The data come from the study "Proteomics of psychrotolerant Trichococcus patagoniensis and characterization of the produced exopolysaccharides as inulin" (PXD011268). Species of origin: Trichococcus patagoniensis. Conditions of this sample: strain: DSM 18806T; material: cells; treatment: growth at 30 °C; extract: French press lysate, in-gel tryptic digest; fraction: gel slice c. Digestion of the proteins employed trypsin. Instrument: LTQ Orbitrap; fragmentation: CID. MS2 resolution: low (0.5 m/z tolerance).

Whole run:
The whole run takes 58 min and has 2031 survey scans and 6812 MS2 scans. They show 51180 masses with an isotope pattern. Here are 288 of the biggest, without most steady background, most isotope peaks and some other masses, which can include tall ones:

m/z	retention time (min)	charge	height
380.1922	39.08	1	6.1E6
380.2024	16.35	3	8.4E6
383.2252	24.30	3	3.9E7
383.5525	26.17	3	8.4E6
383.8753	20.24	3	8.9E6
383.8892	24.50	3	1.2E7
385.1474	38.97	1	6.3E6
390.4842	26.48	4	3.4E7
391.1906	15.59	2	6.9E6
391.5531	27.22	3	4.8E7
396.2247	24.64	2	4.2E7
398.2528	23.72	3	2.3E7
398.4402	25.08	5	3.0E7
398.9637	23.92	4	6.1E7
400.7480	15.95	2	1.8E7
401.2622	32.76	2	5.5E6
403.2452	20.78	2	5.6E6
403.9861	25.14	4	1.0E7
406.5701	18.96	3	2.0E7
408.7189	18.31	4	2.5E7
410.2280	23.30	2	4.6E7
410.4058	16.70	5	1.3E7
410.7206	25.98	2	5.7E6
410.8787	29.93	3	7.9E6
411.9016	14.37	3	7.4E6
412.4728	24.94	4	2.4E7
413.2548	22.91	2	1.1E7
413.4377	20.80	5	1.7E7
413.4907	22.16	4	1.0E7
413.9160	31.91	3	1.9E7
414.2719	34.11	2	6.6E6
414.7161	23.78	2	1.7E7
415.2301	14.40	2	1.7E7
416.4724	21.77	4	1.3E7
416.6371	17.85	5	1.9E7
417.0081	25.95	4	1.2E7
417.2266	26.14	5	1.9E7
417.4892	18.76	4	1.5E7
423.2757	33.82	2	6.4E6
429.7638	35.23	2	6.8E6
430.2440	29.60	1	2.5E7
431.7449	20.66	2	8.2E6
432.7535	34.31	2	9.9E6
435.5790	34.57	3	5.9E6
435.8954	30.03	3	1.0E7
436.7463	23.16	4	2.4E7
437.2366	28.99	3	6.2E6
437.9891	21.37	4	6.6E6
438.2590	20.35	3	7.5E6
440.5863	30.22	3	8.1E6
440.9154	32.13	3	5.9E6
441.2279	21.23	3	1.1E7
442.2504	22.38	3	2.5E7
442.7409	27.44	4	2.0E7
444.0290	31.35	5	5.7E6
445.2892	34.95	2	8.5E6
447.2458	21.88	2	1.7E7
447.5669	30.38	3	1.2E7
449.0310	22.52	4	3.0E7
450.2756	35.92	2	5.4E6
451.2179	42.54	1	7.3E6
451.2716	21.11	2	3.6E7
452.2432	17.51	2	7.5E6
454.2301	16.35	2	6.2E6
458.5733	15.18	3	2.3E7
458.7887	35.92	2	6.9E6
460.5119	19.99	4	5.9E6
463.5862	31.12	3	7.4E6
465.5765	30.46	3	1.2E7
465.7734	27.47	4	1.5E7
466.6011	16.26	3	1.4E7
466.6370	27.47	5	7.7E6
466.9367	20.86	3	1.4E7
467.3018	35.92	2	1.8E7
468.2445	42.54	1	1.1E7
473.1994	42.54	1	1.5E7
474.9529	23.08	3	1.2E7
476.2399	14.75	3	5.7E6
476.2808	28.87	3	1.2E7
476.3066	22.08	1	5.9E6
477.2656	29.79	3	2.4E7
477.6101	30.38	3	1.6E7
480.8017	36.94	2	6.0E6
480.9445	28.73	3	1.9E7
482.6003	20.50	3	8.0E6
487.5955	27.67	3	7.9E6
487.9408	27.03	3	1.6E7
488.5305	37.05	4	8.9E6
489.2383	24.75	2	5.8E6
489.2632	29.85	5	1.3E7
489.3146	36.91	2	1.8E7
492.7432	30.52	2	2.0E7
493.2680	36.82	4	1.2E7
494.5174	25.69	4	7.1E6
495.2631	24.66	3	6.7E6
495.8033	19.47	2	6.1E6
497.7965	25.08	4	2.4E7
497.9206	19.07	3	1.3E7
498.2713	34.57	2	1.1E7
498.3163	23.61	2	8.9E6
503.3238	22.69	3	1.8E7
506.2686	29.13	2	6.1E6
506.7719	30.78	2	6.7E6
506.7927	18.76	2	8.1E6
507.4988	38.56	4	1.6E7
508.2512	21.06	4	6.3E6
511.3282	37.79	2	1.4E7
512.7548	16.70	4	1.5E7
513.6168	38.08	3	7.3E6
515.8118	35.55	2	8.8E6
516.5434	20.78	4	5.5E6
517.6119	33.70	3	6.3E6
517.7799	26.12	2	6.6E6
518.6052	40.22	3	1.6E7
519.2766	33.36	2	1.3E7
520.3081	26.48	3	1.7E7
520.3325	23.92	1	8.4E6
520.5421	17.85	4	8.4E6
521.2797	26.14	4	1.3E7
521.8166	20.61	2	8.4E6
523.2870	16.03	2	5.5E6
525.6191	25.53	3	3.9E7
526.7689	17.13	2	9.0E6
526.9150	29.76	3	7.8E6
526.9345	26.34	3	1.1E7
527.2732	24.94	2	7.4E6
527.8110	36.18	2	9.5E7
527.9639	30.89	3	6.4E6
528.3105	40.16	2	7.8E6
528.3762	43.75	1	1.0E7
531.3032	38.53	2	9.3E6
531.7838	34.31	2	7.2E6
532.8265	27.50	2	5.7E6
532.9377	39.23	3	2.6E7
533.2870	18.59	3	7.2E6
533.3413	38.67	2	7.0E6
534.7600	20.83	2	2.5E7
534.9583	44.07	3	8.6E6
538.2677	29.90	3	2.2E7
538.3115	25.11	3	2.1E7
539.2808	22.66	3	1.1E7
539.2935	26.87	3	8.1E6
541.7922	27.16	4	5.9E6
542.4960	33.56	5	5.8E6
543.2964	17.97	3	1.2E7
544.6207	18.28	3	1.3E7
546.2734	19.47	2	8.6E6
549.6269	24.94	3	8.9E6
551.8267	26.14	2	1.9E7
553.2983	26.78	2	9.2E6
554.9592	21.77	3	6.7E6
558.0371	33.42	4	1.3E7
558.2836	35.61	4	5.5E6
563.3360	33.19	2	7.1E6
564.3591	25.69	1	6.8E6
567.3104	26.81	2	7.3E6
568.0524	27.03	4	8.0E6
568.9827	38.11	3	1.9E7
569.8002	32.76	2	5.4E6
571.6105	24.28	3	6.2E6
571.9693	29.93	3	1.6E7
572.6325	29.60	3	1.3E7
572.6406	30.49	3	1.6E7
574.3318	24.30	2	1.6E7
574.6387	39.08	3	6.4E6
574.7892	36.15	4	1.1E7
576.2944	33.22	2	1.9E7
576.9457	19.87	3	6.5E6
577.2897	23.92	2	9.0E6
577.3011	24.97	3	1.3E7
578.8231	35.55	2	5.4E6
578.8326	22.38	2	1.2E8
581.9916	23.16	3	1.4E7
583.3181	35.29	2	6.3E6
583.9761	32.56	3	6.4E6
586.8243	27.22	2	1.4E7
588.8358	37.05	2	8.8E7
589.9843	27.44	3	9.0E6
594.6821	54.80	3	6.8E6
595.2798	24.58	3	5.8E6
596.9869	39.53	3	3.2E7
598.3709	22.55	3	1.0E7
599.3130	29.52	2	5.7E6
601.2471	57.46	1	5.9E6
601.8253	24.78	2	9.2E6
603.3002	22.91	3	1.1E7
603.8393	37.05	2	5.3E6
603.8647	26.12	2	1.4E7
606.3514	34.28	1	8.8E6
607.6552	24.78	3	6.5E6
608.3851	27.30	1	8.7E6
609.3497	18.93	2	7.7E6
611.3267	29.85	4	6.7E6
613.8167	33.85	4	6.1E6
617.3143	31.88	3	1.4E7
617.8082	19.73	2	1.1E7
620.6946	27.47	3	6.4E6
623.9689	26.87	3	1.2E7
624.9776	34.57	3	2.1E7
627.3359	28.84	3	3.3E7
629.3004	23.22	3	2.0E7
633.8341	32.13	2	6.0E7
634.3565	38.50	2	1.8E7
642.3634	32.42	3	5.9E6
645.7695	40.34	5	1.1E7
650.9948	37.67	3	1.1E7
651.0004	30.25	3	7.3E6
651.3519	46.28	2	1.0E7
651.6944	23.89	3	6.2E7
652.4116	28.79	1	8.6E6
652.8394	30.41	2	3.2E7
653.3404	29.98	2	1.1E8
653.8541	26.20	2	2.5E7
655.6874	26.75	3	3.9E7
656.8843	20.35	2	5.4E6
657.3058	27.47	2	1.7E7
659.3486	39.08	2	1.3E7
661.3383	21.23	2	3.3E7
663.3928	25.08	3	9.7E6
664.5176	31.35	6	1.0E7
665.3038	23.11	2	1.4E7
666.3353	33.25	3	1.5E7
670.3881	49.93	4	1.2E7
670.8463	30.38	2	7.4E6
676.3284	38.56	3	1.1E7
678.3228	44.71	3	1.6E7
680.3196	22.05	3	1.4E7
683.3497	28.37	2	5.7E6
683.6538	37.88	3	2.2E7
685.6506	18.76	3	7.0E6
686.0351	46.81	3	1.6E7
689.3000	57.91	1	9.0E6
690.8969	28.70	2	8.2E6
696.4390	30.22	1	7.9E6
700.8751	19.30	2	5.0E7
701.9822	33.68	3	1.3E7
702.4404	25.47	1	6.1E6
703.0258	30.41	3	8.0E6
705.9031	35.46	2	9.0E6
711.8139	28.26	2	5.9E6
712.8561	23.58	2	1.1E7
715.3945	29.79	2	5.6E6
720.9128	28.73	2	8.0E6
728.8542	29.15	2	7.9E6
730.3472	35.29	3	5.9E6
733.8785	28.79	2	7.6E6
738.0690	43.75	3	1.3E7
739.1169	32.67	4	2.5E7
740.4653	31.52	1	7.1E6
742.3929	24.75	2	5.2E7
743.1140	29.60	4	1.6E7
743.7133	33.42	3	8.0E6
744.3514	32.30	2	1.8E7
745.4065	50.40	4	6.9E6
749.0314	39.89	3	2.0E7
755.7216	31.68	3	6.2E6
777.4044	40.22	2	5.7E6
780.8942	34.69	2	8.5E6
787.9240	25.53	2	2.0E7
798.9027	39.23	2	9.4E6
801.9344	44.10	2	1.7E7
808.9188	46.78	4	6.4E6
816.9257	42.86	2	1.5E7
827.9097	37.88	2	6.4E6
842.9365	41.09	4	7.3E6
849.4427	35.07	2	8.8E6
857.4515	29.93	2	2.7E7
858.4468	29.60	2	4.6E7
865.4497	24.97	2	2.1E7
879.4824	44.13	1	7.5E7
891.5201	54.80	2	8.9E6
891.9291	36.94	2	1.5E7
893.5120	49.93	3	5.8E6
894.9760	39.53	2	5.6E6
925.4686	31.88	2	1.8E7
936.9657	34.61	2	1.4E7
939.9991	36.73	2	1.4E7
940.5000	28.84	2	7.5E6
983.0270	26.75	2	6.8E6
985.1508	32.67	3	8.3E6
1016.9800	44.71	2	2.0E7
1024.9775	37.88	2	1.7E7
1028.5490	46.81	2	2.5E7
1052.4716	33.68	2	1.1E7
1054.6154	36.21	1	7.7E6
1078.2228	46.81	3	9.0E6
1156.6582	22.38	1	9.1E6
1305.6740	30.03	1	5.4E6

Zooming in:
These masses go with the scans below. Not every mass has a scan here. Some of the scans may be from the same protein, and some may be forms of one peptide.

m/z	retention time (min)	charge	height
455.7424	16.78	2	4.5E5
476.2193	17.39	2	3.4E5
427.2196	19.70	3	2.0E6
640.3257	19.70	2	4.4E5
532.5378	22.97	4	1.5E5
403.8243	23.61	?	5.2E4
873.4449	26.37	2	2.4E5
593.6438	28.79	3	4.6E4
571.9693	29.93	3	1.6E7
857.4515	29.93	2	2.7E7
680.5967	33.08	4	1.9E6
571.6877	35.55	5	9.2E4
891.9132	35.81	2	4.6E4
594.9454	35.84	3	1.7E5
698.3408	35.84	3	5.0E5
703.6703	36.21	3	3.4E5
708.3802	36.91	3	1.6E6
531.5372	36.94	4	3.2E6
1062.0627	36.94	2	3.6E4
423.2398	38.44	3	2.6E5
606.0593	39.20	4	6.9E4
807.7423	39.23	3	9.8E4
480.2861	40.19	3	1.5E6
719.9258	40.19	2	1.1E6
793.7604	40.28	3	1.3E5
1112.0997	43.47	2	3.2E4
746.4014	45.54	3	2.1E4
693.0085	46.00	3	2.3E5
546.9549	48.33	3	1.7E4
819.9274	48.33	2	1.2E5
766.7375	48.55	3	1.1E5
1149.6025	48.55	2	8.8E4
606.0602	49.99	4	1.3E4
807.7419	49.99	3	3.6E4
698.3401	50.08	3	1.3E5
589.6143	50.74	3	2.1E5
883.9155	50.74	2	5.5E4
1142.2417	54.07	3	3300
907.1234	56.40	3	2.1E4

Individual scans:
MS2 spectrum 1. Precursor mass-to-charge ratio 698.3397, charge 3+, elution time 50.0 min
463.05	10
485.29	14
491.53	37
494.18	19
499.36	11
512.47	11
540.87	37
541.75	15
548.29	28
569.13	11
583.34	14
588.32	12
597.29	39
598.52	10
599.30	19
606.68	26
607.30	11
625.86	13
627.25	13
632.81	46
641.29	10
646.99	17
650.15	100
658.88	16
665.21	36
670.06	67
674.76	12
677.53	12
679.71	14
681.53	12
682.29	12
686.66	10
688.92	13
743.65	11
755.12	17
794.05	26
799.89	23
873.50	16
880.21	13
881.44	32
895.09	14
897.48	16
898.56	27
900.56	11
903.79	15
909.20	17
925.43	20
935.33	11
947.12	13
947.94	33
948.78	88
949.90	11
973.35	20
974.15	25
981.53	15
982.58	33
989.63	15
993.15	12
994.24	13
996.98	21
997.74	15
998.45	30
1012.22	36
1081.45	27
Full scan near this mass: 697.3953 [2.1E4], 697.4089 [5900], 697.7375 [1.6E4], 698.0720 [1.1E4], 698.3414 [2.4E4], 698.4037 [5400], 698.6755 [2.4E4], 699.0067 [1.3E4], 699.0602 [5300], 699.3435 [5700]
Potential peptides: {"HTIIM(+15.99)LAEGVMSGNEFAEK": 0.99}
What each peak is: 491.53 (b9 2+) | 494.18 (y4) | 606.68 (b11 2+) | 650.15 (b12 2+) | 881.44 (y8) | 925.43 (b8) | 974.15 (b18 2+) | 982.58 (b9) | 1012.22 (y9) | 1081.45 (b10)

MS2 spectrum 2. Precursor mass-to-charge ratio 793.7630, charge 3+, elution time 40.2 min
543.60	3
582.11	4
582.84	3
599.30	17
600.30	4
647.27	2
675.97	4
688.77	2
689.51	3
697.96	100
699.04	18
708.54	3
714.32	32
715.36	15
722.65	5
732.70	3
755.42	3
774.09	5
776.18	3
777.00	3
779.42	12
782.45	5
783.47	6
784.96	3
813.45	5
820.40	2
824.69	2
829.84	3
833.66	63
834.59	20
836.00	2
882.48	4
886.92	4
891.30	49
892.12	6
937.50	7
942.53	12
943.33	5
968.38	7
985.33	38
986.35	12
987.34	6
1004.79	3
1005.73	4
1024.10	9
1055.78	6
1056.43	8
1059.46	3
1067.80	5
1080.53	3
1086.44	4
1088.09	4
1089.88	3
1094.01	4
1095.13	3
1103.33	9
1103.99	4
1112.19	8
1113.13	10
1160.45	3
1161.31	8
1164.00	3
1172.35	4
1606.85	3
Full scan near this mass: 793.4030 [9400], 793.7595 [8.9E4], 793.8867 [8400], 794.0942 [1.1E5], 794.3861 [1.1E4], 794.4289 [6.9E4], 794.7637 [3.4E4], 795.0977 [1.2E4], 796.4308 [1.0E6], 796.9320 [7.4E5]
Potential peptides: {"RLTIDDVGDTISRGGTILYSAR": 0.99}
What each peak is: 599.30 (b5) | 647.27 (y12 2+) | 697.96 (y13 2+) | 714.32 (b6) | 715.36 (b6 isotope) | 755.42 (y14 2+) | 813.45 (b7) | 833.66 (y16 2+) | 891.30 (y17 2+) | 937.50 (y9) | 942.53 (b18 2+) | 968.38 (b9-NH3) | 985.33 (b9) | 986.35 (b9 isotope) | 1024.10 (b19 2+) | 1055.78 (y20 2+) | 1067.80 (b20 2+) | 1086.44 (b10) | 1103.33 (b21 2+ or y21-H2O 2+) | 1112.19 (y21 2+)

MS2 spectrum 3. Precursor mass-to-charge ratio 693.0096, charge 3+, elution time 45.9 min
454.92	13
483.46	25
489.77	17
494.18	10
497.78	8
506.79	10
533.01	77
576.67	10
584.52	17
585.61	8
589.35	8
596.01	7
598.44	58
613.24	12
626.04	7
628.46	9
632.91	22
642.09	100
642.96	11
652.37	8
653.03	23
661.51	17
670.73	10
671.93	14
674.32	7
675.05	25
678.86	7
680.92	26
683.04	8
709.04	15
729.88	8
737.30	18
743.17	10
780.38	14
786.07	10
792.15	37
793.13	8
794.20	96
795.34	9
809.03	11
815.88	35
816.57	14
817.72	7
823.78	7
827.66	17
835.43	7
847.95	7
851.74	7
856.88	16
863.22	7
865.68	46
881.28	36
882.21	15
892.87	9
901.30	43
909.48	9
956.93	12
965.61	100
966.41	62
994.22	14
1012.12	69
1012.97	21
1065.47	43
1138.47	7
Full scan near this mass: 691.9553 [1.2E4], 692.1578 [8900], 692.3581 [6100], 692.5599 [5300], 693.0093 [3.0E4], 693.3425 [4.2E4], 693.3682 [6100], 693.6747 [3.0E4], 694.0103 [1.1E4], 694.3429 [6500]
Compared with scan 1, the neutral mass is about 15.99 Da lighter. The peaks in common include that scan's y4 and y8. Moved by the same mass, divided by the ion's charge: that scan's b8 to 909.48, b10 to 1065.47, b12 2+ to 642.09.
Potential peptides: {"HTIIMLAEGVMSGNEFAEK": 0.99}
What each peak is: 494.18 (y4) | 497.78 (y9-H2O 2+) | 506.79 (y9 2+) | 533.01 (b10 2+) | 642.09 (b12 2+) | 670.73 (b13 2+) | 737.30 (y6) | 780.38 (b7) | 792.15 (b15 2+) | 794.20 (y7) | 795.34 (y7 isotope) | 856.88 (b16-H2O 2+) | 865.68 (b16 2+) | 881.28 (y8) | 882.21 (y8 isotope) | 901.30 (b17 2+) | 909.48 (b8) | 956.93 (b18-H2O 2+) | 965.61 (b18 2+) | 1065.47 (b10)

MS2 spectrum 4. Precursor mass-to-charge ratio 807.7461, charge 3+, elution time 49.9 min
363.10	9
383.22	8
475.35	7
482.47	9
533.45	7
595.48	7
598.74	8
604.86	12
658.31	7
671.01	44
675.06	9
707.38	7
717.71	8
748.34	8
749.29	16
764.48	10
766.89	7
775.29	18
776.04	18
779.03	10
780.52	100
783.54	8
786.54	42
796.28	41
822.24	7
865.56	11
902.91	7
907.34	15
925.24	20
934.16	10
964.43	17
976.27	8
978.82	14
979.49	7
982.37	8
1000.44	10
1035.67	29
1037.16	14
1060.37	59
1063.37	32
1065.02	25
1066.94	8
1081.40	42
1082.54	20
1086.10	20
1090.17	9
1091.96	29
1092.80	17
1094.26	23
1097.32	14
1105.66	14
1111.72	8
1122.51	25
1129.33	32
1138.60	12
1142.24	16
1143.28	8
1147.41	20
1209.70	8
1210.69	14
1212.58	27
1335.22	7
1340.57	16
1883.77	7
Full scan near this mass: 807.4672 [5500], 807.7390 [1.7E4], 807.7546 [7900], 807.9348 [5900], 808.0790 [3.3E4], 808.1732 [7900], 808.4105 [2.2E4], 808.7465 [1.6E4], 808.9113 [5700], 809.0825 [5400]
Compared with scan 1, the neutral mass is about 328.22 Da heavier. Shared peaks include that scan's b8, b9 and b10. Moved by the same mass: scan 1's y4 to 822.24 (y7 here), y8 to 1209.70 (y11 here), y9 to 1340.57 (y12 here).
Potential peptides: {"HTIIM(+15.99)LAEGVMSGNEFAEKLSK": 0.99}
What each peak is: 363.10 (b6 2+) | 475.35 (y4) | 533.45 (y9 2+) | 658.31 (y6-NH3) | 671.01 (y12 2+) | 675.06 (y6) | 707.38 (b6-H2O) | 749.29 (y14 2+) | 796.28 (b7) | 822.24 (y7) | 907.34 (b8-H2O) | 925.24 (b8) | 964.43 (b9-H2O) | 978.82 (y18 2+) | 982.37 (b9) | 1035.67 (y19 2+) | 1063.37 (b10-H2O) | 1081.40 (b10) | 1082.54 (b10 isotope) | 1091.96 (y20 2+) | 1094.26 (b20 2+) | 1122.51 (y10) | 1129.33 (b21-H2O 2+ or b21-NH3 2+) | 1209.70 (y11) | 1212.58 (b11) | 1340.57 (y12)

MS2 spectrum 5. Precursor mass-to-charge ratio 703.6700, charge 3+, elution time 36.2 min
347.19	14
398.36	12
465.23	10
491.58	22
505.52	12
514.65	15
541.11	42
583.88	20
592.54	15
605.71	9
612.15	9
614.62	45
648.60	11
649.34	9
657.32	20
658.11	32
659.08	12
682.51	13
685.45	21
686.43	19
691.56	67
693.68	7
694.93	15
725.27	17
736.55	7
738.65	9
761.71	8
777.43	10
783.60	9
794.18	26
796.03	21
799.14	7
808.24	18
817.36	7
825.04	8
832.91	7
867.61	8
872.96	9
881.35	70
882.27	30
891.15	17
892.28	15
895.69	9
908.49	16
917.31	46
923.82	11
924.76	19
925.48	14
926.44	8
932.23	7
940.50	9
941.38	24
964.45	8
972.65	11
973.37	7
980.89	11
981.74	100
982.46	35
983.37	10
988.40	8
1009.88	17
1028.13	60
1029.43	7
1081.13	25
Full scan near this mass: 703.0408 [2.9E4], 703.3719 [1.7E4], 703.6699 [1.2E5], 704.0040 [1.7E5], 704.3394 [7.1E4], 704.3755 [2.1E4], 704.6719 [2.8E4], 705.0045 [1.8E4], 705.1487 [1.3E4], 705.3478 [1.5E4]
Against scan 1, the neutral mass is about 15.99 Da heavier. Recurring here: scan 1's b8, b9 2+ and y8. Moved by the same mass, divided by the ion's charge: scan 1's b11 2+ to 614.62, b12 2+ to 658.11, b18 2+ to 981.74, y9 to 1028.13.
Potential peptides: {"HTIIM(+15.99)LAEGVM(+15.99)SGNEFAEK": 0.99}
What each peak is: 347.19 (y3) | 465.23 (b4) | 491.58 (b9 2+) | 514.65 (y9 2+) | 541.11 (b10 2+) | 592.54 (y11 2+) | 612.15 (b5) | 614.62 (b11 2+) | 657.32 (y12 2+) | 658.11 (b12 2+) | 725.27 (b6) | 794.18 (y7) | 799.14 (b15-H2O 2+) | 808.24 (b15 2+) | 881.35 (y8) | 882.27 (y8 isotope) | 917.31 (b17 2+) | 925.48 (b8) | 926.44 (b8 isotope) | 964.45 (b9-H2O) | 981.74 (b18 2+) | 1028.13 (y9)

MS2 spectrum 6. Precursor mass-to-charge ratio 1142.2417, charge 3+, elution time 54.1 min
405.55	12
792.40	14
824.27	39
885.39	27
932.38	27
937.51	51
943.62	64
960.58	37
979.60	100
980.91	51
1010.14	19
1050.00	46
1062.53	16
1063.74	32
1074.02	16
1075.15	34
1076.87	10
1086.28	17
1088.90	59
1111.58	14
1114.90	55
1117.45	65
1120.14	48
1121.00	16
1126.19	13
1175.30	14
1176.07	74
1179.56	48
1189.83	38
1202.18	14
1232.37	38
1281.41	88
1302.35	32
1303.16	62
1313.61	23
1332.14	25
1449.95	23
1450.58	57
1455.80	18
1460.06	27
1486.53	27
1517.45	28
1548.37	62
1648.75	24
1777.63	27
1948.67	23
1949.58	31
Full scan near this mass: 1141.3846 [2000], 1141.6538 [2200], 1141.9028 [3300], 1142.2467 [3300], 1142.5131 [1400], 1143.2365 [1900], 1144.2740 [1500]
Potential peptides: {"M(+15.99)LEEGKGGIC(+57.02)VGVKGDEVVFNDIIDTLENQK with an M+2 precursor": 0.45, "M(+15.99)LEEGKGGIC(+57.02)VGVKGDEVVFN(+0.98)DIIDTLENQK with an M+1 precursor": 0.40}
The 1 Da shift has two readings: isotope or deamidation.
What each peak is, taking the likeliest candidate: 824.27 (b16 2+ or y14 2+) | 937.51 (b18 2+ or y16-H2O 2+) | 1050.00 (b29 3+) | 1088.90 (y19 2+) | 1117.45 (y20 2+) | 1175.30 (b22 2+) | 1232.37 (b23 2+) | 1302.35 (y11) | 1303.16 (y23 2+) | 1332.14 (y24 2+) | 1517.45 (b28 2+ or y28 2+) | 1548.37 (y13) | 1948.67 (y17) | 1949.58 (y17 isotope)

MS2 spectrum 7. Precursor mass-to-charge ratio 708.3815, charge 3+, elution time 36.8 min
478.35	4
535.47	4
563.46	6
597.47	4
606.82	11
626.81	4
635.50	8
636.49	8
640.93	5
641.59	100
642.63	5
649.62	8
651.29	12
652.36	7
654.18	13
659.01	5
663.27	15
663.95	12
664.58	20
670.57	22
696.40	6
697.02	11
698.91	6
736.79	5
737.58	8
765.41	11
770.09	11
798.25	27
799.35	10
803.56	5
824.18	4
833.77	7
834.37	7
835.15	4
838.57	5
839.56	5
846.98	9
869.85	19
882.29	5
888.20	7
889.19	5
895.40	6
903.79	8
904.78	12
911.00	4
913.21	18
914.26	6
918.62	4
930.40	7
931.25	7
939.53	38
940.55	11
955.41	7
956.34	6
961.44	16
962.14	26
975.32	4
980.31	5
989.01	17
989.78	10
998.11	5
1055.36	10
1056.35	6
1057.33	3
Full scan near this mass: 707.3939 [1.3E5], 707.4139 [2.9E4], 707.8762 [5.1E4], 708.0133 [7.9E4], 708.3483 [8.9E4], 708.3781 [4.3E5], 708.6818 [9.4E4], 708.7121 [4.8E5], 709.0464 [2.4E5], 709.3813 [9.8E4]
Potential peptides: {"GGSPSAKDRVLGSIFGYNAVK": 0.99}
What each peak is: 606.82 (b13 2+) | 641.59 (y18 3+) | 651.29 (y6) | 663.27 (b14 2+) | 670.57 (y19 3+) | 736.79 (b15 2+) | 765.41 (b16 2+) | 770.09 (y14 2+) | 798.25 (y7) | 799.35 (y7 isotope) | 846.98 (b17 2+) | 869.85 (y16 2+) | 913.21 (y17 2+) | 939.53 (b19 2+) | 955.41 (b10) | 961.44 (y18 2+) | 989.01 (b20 2+) | 1055.36 (y10) | 1056.35 (y10 isotope)

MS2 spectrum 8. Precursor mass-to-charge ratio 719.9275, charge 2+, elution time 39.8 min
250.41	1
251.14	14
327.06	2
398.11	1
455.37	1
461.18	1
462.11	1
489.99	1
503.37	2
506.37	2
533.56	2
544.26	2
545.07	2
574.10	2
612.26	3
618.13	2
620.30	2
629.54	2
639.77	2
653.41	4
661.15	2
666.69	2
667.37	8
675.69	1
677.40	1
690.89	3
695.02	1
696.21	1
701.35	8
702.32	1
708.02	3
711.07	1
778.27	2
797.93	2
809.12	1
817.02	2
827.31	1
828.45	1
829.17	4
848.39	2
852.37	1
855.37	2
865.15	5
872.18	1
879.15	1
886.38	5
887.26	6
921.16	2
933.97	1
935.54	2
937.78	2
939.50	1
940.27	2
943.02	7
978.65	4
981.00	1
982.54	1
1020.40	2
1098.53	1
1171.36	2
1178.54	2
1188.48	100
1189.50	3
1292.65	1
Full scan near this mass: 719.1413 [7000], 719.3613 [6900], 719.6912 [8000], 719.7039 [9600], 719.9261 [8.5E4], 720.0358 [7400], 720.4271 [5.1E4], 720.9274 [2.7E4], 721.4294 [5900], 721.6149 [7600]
Potential peptides: {"HLPLLSLYQINK": 0.99}
What each peak is: 251.14 (b2) | 661.15 (b6) | 865.15 (y7) | 1188.48 (y10) | 1189.50 (y10 isotope)

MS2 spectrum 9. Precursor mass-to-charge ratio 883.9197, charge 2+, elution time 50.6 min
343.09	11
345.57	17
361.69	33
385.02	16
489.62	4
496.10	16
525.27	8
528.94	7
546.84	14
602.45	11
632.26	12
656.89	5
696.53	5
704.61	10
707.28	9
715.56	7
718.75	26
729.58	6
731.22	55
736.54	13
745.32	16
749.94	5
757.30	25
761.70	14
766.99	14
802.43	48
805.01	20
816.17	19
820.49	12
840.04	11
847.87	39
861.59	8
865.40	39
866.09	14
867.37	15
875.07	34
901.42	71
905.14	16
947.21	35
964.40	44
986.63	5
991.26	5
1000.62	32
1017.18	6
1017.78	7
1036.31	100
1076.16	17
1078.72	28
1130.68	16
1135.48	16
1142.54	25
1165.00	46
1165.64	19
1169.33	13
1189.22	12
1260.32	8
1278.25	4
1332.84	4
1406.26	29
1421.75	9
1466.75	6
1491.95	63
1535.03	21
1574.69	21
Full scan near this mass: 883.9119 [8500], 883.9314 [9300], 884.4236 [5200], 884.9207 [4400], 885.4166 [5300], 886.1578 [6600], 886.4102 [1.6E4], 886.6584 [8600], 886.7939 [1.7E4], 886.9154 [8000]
Potential peptides: {"EFTMEEVVAEIQEGR": 0.99}
What each peak is: 343.09 (y3-H2O) | 602.45 (y5) | 731.22 (y6) | 802.43 (y7) | 866.09 (b7) | 875.07 (parent-H2O 2+) | 901.42 (y8) | 1000.62 (y9) | 1036.31 (b9) | 1165.64 (b10) | 1574.69 (b14-H2O)

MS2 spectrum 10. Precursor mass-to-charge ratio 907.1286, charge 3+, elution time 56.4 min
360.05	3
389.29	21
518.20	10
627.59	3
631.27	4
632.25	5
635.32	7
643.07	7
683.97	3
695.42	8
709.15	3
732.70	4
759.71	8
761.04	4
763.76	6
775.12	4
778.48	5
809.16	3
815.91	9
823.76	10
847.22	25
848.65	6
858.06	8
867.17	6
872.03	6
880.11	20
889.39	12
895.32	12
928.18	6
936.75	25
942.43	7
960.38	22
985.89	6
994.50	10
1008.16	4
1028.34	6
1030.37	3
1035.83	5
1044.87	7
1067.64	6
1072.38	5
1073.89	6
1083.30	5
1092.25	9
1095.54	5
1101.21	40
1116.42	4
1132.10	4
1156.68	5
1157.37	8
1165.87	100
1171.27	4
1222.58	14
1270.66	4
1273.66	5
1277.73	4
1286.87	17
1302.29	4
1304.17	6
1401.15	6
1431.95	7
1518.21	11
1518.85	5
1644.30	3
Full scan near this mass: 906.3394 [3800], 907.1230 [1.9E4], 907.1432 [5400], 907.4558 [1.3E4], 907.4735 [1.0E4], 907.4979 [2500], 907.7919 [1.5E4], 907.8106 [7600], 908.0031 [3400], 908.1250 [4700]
Potential peptides: {"GGIC(+57.02)VGVKGDEVVFNDIIDTLENQK": 0.99}
What each peak is: 389.29 (y3) | 518.20 (y4) | 631.27 (y5) | 775.12 (y13 2+) | 823.76 (b16 2+) | 847.22 (y7) | 880.11 (y15-H2O 2+ or b17 2+) | 889.39 (y15 2+) | 936.75 (b18 2+) | 942.43 (y8-H2O) | 960.38 (y8) | 994.50 (b19 2+) | 1044.87 (b20 2+) | 1072.38 (b11) | 1101.21 (b21 2+) | 1165.87 (b22 2+) | 1270.66 (b13) | 1286.87 (b24 2+)

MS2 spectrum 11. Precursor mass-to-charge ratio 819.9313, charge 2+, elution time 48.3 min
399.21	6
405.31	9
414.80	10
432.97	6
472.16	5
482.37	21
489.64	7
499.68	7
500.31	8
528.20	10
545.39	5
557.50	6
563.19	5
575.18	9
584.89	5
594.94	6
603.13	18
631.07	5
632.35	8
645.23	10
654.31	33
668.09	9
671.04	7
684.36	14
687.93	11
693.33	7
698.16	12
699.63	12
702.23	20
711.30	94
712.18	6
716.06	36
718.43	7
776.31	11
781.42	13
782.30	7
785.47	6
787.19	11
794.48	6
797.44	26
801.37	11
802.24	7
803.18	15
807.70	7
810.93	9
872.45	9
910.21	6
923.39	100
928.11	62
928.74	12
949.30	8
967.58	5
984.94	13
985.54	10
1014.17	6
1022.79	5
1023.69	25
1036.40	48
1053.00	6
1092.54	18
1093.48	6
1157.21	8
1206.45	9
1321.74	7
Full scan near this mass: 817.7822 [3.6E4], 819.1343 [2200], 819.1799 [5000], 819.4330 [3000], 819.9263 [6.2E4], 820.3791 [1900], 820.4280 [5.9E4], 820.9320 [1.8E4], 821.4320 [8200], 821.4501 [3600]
Potential peptides: {"FGIDGLIVIGGDGSYR": 0.99}
What each peak is: 432.97 (b4) | 472.16 (b5-H2O) | 482.37 (y4) | 575.18 (a6 or y11 2+) | 603.13 (b6) | 654.31 (y6) | 693.33 (y7-H2O) | 698.16 (b7-H2O) | 711.30 (y7) | 712.18 (y7 isotope) | 716.06 (b7) | 797.44 (b8-H2O) | 810.93 (parent-H2O 2+) | 923.39 (y9) | 928.74 (b9) | 967.58 (b10-H2O) | 985.54 (b10) | 1036.40 (y10) | 1206.45 (y12) | 1321.74 (y13)

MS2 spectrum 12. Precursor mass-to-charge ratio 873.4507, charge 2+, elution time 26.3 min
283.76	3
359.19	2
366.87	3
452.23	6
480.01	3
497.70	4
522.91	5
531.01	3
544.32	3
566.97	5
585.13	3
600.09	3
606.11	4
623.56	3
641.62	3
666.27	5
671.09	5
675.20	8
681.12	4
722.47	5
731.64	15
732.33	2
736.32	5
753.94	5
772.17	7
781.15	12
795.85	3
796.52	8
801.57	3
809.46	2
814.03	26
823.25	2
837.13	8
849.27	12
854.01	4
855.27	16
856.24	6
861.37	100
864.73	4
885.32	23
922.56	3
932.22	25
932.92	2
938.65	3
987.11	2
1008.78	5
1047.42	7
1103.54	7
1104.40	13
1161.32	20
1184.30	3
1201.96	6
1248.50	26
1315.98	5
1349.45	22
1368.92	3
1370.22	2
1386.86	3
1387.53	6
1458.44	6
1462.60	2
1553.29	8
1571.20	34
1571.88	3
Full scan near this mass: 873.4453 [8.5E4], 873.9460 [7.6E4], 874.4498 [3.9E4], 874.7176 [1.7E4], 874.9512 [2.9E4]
Potential peptides: {"IAVLTSGGDAPGM(+31.99)NAAIR": 0.80}
What each peak is: 359.19 (y3) | 544.32 (y5) | 585.13 (b6) | 675.20 (y14 2+) | 681.12 (b8-H2O) | 731.64 (y15 2+) | 781.15 (y16 2+) | 796.52 (b9-H2O) | 814.03 (b9) | 861.37 (y8) | 885.32 (b10) | 932.22 (y9) | 1047.42 (y10) | 1104.40 (y11) | 1161.32 (y12) | 1184.30 (b13-H2O) | 1248.50 (y13) | 1349.45 (y14) | 1387.53 (b15) | 1458.44 (b16) | 1462.60 (y15)

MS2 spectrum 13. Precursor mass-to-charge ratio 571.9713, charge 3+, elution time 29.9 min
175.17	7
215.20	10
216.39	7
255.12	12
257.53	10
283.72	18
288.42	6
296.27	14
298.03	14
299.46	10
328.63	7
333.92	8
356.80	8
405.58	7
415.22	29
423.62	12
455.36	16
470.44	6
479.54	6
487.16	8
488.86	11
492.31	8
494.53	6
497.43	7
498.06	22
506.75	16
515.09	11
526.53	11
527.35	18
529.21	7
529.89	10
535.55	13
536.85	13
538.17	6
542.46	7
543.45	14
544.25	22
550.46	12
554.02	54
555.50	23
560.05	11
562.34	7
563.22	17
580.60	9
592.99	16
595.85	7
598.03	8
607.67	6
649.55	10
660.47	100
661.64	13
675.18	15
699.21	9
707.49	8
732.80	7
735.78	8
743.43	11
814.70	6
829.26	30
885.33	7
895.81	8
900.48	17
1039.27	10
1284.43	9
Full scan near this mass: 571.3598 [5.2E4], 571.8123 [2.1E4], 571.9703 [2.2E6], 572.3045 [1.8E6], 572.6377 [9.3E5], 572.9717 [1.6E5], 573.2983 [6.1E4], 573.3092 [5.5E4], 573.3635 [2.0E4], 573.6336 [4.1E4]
Potential peptides: {"IAVLTSGGDAPGMNAAIR": 0.99}
What each peak is: 175.17 (y1) | 415.22 (y8 2+) | 498.06 (b5) | 536.85 (y11 2+) | 544.25 (y5) | 675.18 (y6) | 699.21 (b8) | 829.26 (y8) | 885.33 (b10) | 900.48 (y9) | 1039.27 (b12) | 1284.43 (b14)

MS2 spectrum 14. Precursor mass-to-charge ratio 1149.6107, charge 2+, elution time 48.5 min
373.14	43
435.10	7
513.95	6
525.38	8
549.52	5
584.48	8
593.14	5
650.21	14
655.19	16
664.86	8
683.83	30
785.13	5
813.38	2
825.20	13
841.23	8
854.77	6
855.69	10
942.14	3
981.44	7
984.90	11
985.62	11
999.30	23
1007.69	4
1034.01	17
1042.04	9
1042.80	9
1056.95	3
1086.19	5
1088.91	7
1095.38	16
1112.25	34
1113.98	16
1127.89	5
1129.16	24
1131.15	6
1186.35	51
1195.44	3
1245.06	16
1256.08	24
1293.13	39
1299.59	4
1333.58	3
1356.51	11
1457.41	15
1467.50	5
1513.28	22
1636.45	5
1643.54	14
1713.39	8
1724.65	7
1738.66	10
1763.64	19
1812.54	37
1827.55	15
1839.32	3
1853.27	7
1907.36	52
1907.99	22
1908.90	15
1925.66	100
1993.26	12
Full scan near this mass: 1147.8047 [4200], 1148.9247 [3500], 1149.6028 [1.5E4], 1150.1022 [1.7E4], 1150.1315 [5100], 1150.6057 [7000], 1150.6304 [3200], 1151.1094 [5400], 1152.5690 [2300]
Potential peptides: {"NAGDIALWTGIGSGAESIVIPEK": 0.99}
What each peak is: 373.14 (y3) | 513.95 (a6) | 584.48 (y12-H2O 2+) | 650.21 (y13 2+) | 655.19 (b7) | 785.13 (y7) | 841.23 (b8) | 942.14 (b9) | 999.30 (b10) | 1056.95 (y21 2+) | 1095.38 (b11-NH3) | 1112.25 (b11) | 1129.16 (y11) | 1186.35 (y12) | 1299.59 (y13) | 1356.51 (y14) | 1457.41 (y15) | 1513.28 (b16) | 1643.54 (y16) | 1713.39 (b18) | 1738.66 (y17-H2O) | 1812.54 (b19) | 1827.55 (y18) | 1925.66 (b20)

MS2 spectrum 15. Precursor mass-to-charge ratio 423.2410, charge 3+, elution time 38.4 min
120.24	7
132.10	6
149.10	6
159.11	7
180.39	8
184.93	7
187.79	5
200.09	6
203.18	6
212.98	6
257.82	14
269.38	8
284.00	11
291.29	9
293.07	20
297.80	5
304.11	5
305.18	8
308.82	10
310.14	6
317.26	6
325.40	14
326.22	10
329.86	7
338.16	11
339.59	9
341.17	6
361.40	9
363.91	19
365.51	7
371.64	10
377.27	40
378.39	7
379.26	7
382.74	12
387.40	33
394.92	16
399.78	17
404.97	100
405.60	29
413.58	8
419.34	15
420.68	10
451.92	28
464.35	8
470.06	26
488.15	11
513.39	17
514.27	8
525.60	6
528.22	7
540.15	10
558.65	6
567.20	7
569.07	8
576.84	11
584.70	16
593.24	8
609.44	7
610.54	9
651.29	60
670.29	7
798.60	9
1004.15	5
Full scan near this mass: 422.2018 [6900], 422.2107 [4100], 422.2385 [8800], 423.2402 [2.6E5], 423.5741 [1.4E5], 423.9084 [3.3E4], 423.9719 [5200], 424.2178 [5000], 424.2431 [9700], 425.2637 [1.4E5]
Against scan 7, the neutral mass is about 855.42 Da lighter. The peaks in common include scan 7's y6 and y7. Shifted by that mass, divided by the ion's charge: scan 7's b16 2+ to 338.16 (b7 2+ here), b17 2+ to 419.34 (b8 2+ here).
Potential peptides: {"VLGSIFGYNAVK": 0.99}
What each peak is: 120.24 (imm. F) | 159.11 (y3 2+) | 212.98 (b2) | 297.80 (y5 2+) | 317.26 (y3) | 338.16 (b7 2+) | 399.78 (y7 2+) | 419.34 (b8 2+) | 528.22 (y10 2+) | 584.70 (y11 2+) | 651.29 (y6) | 798.60 (y7)

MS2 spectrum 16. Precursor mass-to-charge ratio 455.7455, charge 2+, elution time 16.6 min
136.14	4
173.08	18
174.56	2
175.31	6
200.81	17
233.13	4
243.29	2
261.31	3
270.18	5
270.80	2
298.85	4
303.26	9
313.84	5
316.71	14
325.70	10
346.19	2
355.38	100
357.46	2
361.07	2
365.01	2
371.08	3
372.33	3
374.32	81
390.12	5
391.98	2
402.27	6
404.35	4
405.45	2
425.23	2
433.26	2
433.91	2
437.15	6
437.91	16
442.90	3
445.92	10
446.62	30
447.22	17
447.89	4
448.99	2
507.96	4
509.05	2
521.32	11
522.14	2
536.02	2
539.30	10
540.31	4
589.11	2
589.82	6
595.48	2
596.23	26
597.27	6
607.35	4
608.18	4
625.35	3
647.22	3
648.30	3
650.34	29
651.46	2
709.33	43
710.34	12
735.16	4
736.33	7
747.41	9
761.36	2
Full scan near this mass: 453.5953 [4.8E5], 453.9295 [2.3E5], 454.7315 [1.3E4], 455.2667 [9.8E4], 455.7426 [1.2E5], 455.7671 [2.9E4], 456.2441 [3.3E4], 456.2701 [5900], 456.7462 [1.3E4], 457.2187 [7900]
Potential peptides: {"YPEFAKR": 0.99}
What each peak is: 233.13 (a2) | 303.26 (y2) | 316.71 (y5-H2O 2+) | 325.70 (y5 2+) | 374.32 (y3 or y6 2+) | 390.12 (b3) | 446.62 (parent-H2O 2+) | 521.32 (y4) | 522.14 (y4 isotope) | 650.34 (y5) | 651.46 (y5 isotope) | 736.33 (b6) | 747.41 (y6)

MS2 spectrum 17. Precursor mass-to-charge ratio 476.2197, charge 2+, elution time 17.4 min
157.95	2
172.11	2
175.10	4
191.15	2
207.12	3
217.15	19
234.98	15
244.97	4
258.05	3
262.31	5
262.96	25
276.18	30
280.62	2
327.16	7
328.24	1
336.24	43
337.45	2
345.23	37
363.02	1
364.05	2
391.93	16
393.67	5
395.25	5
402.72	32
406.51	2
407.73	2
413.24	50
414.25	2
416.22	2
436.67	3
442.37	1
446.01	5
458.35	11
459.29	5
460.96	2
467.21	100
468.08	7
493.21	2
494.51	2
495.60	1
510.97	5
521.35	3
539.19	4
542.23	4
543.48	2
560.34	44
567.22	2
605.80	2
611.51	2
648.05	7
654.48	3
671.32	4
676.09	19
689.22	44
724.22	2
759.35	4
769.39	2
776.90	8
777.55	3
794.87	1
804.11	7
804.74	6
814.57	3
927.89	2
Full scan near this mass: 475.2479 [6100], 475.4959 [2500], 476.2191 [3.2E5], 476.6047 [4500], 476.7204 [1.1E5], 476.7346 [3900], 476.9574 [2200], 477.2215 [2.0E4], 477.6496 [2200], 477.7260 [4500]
Potential peptides: {"FDEFHTR": 0.99}
What each peak is: 175.10 (y1) | 234.98 (a2) | 244.97 (b2-H2O) | 258.05 (y2-H2O) | 262.96 (b2) | 276.18 (y2) | 280.62 (y4 2+) | 336.24 (y5-H2O 2+) | 345.23 (y5 2+) | 364.05 (a3) | 391.93 (b3) | 395.25 (y3-H2O) | 402.72 (y6 2+) | 413.24 (y3) | 414.25 (y3 isotope) | 467.21 (parent-H2O 2+) | 539.19 (b4) | 542.23 (y4-H2O) | 560.34 (y4) | 671.32 (y5-H2O) | 676.09 (b5) | 689.22 (y5) | 804.11 (y6)

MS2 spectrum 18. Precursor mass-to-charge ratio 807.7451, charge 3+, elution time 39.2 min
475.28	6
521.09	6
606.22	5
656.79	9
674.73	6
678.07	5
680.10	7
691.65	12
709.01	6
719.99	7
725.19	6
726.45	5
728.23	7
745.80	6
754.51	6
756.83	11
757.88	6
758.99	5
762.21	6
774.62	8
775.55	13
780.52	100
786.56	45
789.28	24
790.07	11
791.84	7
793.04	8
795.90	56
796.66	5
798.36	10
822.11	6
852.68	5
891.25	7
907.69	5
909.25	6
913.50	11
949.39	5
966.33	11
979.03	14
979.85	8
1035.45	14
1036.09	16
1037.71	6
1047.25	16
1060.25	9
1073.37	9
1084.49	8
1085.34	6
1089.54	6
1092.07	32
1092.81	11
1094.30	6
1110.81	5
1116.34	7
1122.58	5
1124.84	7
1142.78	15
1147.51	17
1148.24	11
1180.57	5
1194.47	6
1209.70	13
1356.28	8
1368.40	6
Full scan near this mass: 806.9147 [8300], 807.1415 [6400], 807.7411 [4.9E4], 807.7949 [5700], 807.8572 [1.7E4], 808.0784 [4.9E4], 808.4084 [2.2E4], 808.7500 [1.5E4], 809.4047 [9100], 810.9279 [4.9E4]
Same precursor as scan 4, but 11 min earlier. A modification may sit on another residue here, which would move the fragments between the two sites. Recurring here: that scan's b20 2+, y4, y10, y11, y18 2+, y19 2+ and y20 2+.
Potential peptides: {"HTIIMLAEGVM(+15.99)SGNEFAEKLSK": 0.99}
What each peak is: 475.28 (y4) | 756.83 (y14 2+) | 780.52 (b7) | 891.25 (b8-H2O) | 913.50 (y17 2+) | 966.33 (b9) | 979.03 (y18 2+) | 1035.45 (y19 2+) | 1092.07 (y20 2+) | 1094.30 (b20 2+) | 1122.58 (y10) | 1142.78 (y21 2+) | 1194.47 (b11-H2O) | 1209.70 (y11) | 1356.28 (y12 or b13)

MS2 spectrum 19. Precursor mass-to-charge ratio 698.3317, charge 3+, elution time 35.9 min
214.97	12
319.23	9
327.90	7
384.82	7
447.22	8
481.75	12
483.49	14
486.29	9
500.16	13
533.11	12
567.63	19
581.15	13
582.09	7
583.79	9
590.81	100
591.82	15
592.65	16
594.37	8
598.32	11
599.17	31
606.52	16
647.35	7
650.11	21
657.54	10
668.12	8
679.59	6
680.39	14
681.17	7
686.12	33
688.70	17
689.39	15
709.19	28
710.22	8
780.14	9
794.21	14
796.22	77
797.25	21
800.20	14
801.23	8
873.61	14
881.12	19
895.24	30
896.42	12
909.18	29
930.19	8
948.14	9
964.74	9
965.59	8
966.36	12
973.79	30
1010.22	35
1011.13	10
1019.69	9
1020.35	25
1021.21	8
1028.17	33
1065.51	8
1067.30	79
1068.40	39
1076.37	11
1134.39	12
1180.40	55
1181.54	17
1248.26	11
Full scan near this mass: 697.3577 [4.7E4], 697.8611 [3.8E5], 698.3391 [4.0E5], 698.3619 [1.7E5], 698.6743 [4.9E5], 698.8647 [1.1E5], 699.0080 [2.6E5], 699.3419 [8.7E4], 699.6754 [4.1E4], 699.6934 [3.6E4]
Same precursor as scan 1, but 14 min earlier. A modification may sit on another residue here, which would move the fragments between the two sites. Recurring here: scan 1's b11 2+, b12 2+, b18 2+ and y8.
Potential peptides: {"HTIIMLAEGVM(+15.99)SGNEFAEK": 0.90}
What each peak is: 483.49 (b9 2+) | 533.11 (b10 2+) | 592.65 (y11 2+) | 606.52 (b11 2+) | 650.11 (b12 2+) | 657.54 (y12 2+) | 709.19 (b6) | 710.22 (b6 isotope) | 780.14 (b7) | 794.21 (y7) | 800.20 (b15 2+) | 873.61 (b16 2+) | 881.12 (y8) | 909.18 (b8 or b17 2+) | 964.74 (b18-H2O 2+) | 966.36 (b9) | 973.79 (b18 2+) | 1028.17 (y9) | 1065.51 (b10)

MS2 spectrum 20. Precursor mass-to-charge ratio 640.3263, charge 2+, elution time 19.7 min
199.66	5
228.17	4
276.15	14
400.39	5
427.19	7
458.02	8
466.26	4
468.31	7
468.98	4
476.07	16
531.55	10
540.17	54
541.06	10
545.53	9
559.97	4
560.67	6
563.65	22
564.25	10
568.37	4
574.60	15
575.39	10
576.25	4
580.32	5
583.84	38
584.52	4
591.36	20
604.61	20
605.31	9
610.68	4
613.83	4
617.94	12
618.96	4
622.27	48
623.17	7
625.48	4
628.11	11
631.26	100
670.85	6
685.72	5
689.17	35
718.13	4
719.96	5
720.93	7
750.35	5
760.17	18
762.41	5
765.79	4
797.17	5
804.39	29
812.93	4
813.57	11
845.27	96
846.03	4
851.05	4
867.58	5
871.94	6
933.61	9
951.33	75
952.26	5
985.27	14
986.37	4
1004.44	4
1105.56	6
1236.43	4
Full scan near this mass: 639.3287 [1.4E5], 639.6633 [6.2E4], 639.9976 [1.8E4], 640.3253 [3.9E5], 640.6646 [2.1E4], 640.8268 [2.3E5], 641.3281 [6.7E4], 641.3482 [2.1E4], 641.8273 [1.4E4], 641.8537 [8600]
Compared with scan 17, the neutral mass is about 328.21 Da heavier. Recurring here: scan 17's y2, y5 and y6. Shifted by that mass: that scan's b2 to 591.36 (b5 here), b5 to 1004.44 (b8 here).
Potential peptides: {"LSKFDEFHTR": 0.99}
What each peak is: 276.15 (y2) | 476.07 (b4 or y7 2+) | 540.17 (y8 2+) | 583.84 (y9 2+) | 591.36 (b5) | 631.26 (parent-H2O 2+) | 689.17 (y5) | 804.39 (y6) | 951.33 (y7) | 952.26 (y7 isotope) | 1004.44 (b8) | 1105.56 (b9)

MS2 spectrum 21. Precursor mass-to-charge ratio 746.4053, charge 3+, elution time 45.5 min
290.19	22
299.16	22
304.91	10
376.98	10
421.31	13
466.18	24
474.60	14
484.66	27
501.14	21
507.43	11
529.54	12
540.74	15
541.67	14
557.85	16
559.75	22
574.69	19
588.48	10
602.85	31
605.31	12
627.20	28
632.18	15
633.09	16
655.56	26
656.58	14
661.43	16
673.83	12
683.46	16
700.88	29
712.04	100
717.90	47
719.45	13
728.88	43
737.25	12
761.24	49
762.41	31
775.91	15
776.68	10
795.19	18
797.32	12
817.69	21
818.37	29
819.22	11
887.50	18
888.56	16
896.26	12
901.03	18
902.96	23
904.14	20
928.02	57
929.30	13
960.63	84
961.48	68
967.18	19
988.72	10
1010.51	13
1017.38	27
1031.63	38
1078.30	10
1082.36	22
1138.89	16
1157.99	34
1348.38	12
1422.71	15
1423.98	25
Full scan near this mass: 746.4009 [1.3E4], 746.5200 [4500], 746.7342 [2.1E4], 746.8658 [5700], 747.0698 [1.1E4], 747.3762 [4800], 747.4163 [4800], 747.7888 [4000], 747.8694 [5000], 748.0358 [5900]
Potential peptides: {"FGIDGLIVIGGDGSYRGGAALTK": 0.90}
What each peak is: 290.19 (a3) | 540.74 (y11 2+) | 627.20 (y13 2+) | 655.56 (y14 2+) | 712.04 (y15 2+) | 761.24 (y16 2+) | 818.37 (y17 2+) | 902.96 (y19 2+) | 960.63 (y20 2+) | 1017.38 (y21 2+) | 1422.71 (y15)

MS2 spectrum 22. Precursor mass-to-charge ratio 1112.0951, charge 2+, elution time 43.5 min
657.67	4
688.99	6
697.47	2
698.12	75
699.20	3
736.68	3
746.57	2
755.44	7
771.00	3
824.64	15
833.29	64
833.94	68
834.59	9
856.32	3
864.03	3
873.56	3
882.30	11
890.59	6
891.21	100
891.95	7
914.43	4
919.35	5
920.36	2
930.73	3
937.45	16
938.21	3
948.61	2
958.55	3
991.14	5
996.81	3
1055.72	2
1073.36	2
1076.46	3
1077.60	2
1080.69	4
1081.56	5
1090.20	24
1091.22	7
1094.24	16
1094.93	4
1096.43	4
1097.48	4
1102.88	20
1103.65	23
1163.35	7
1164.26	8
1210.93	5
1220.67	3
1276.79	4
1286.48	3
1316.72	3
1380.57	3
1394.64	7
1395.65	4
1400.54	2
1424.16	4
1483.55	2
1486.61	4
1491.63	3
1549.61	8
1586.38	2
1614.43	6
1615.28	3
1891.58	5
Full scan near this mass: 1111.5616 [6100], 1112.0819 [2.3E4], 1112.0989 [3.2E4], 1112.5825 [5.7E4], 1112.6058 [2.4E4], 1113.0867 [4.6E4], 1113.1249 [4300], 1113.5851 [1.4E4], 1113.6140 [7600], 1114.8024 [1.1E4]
Against scan 2, the neutral mass is about 156.09 Da lighter. The peaks in common include that scan's y9, y13 2+, y14 2+, y16 2+ and y17 2+.
Potential peptides: {"LTIDDVGDTISRGGTILYSAR": 0.99}
What each peak is: 698.12 (y13 2+) | 755.44 (y14 2+) | 824.64 (y16-H2O 2+) | 833.94 (y16 2+) | 882.30 (y17-H2O 2+ or y17-NH3 2+) | 891.21 (y17 2+) | 919.35 (y9-H2O) | 937.45 (y9) | 948.61 (y18 2+) | 1076.46 (y10-NH3) | 1077.60 (y10-NH3 isotope) | 1102.88 (parent-H2O 2+) | 1286.48 (b12) | 1394.64 (y13) | 1395.65 (y13 isotope) | 1400.54 (b14) | 1483.55 (b15-H2O) | 1491.63 (y14-H2O) | 1549.61 (y15-NH3)

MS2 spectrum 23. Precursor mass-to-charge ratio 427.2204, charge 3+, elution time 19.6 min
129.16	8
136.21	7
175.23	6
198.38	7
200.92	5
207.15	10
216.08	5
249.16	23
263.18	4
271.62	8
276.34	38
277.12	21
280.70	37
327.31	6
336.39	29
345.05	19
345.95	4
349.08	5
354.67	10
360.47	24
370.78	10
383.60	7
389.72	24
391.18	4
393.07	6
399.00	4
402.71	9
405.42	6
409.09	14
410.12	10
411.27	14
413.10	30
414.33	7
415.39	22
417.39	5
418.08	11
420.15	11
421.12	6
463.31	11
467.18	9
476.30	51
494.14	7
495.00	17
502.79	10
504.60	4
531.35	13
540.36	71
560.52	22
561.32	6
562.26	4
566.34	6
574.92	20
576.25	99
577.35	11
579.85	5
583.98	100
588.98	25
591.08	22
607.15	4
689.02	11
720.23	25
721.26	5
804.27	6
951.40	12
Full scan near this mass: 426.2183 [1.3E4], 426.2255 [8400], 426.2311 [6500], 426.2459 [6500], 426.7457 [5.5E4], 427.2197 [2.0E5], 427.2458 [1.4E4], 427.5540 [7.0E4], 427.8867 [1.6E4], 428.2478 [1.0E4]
The same neutral mass as scan 20, in a different charge state and at about the same time. The peaks in common include scan 20's b5, y2, y6, y7, y8 2+ and y9 2+.
Potential peptides: {"LSKFDEFHTR": 0.99}
What each peak is: 175.23 (y1) | 200.92 (b2) | 207.15 (y3 2+) | 276.34 (y2) | 280.70 (y4 2+) | 345.05 (y5 2+) | 360.47 (b6 2+ or y8 3+) | 389.72 (y9 3+) | 402.71 (y6 2+) | 413.10 (y3) | 467.18 (y7-H2O 2+) | 476.30 (b4 or y7 2+) | 502.79 (b8 2+) | 531.35 (y8-H2O 2+) | 540.36 (y8 2+) | 574.92 (y9-H2O 2+) | 583.98 (y9 2+) | 591.08 (b5) | 720.23 (b6) | 721.26 (b6 isotope) | 804.27 (y6) | 951.40 (y7)

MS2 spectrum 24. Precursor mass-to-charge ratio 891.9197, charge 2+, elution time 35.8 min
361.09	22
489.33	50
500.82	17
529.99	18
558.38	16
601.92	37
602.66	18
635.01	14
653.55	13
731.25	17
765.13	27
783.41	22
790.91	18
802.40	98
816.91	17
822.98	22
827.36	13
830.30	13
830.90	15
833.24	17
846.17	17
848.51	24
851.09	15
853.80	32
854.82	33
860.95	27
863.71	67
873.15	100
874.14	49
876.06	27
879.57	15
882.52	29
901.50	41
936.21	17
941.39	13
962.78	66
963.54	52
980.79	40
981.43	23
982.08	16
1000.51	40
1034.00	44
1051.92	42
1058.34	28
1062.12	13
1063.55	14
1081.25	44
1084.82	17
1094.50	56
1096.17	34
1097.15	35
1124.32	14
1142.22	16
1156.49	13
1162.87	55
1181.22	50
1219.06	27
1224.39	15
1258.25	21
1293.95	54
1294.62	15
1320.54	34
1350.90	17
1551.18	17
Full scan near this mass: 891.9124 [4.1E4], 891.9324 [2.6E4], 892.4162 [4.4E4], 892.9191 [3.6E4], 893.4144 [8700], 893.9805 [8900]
Against scan 9, this peptide measures about 16.00 Da heavier. The peaks in common include scan 9's y6, y7, y8 and y9. Moved by the same mass: scan 9's b7 to 882.52.
Potential peptides: {"EFTM(+15.99)EEVVAEIQEGR": 0.99}
What each peak is: 361.09 (y3) | 489.33 (y4) | 500.82 (y9 2+) | 731.25 (y6) | 765.13 (b6-H2O) | 783.41 (b6) | 802.40 (y7) | 827.36 (y14 2+) | 882.52 (b7) | 901.50 (y8) | 981.43 (b8) | 1000.51 (y9) | 1294.62 (b11)

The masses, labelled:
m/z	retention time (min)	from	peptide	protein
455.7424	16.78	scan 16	YPEFAKR	pfkA
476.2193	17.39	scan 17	FDEFHTR	pfkA
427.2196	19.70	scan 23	LSKFDEFHTR	pfkA
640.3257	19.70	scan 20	LSKFDEFHTR	pfkA
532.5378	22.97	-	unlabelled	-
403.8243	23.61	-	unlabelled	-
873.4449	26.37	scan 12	IAVLTSGGDAPGM(+31.99)NAAIR (uncertain)	pfkA, if the peptide is right
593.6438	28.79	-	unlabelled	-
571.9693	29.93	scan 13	IAVLTSGGDAPGMNAAIR	pfkA
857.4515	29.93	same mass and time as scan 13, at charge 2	IAVLTSGGDAPGMNAAIR	pfkA
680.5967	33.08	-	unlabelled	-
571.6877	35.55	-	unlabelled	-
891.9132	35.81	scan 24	EFTM(+15.99)EEVVAEIQEGR	pfkA
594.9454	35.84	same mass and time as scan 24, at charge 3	EFTM(+15.99)EEVVAEIQEGR	pfkA
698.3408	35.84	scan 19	HTIIMLAEGVM(+15.99)SGNEFAEK	pfkA
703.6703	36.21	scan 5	HTIIM(+15.99)LAEGVM(+15.99)SGNEFAEK	pfkA
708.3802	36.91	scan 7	GGSPSAKDRVLGSIFGYNAVK	pfkA
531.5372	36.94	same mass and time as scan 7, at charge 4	GGSPSAKDRVLGSIFGYNAVK	pfkA
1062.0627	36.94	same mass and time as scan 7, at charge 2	GGSPSAKDRVLGSIFGYNAVK	pfkA
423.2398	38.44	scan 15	VLGSIFGYNAVK	pfkA
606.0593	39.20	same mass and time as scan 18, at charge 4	HTIIMLAEGVM(+15.99)SGNEFAEKLSK	pfkA
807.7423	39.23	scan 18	HTIIMLAEGVM(+15.99)SGNEFAEKLSK	pfkA
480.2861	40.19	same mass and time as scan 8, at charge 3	HLPLLSLYQINK	pfkA
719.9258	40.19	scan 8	HLPLLSLYQINK	pfkA
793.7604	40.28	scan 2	RLTIDDVGDTISRGGTILYSAR	pfkA
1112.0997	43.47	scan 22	LTIDDVGDTISRGGTILYSAR	pfkA
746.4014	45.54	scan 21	FGIDGLIVIGGDGSYRGGAALTK	pfkA
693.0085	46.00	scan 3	HTIIMLAEGVMSGNEFAEK	pfkA
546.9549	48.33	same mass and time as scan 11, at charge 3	FGIDGLIVIGGDGSYR	pfkA
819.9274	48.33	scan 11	FGIDGLIVIGGDGSYR	pfkA
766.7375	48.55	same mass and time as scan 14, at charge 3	NAGDIALWTGIGSGAESIVIPEK	pfkA
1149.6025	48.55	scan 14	NAGDIALWTGIGSGAESIVIPEK	pfkA
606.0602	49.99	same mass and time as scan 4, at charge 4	HTIIM(+15.99)LAEGVMSGNEFAEKLSK	pfkA
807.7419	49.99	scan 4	HTIIM(+15.99)LAEGVMSGNEFAEKLSK	pfkA
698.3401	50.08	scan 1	HTIIM(+15.99)LAEGVMSGNEFAEK	pfkA
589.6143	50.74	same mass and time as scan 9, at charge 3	EFTMEEVVAEIQEGR	pfkA
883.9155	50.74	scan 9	EFTMEEVVAEIQEGR	pfkA
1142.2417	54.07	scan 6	M(+15.99)LEEGKGGIC(+57.02)VGVKGDEVVFNDIIDTLENQK with an M+2 precursor (uncertain)	pfkA
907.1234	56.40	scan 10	GGIC(+57.02)VGVKGDEVVFNDIIDTLENQK	pfkA

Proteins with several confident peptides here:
- Scans 1, 2, 3, 4, 5, 6, 7, 8, 9, 10, 11, 13, 14, 15, 16, 17, 18, 19, 20, 21, 22, 23 and 24: 17 peptides of ATP-dependent 6-phosphofructokinase (pfkA, A0A2T5ILH8). These scans cover residues 4-21, 51-79, 92-114, 172-209, 215-243 and 253-316 of its 320 residues. Scan 12 may belong here too.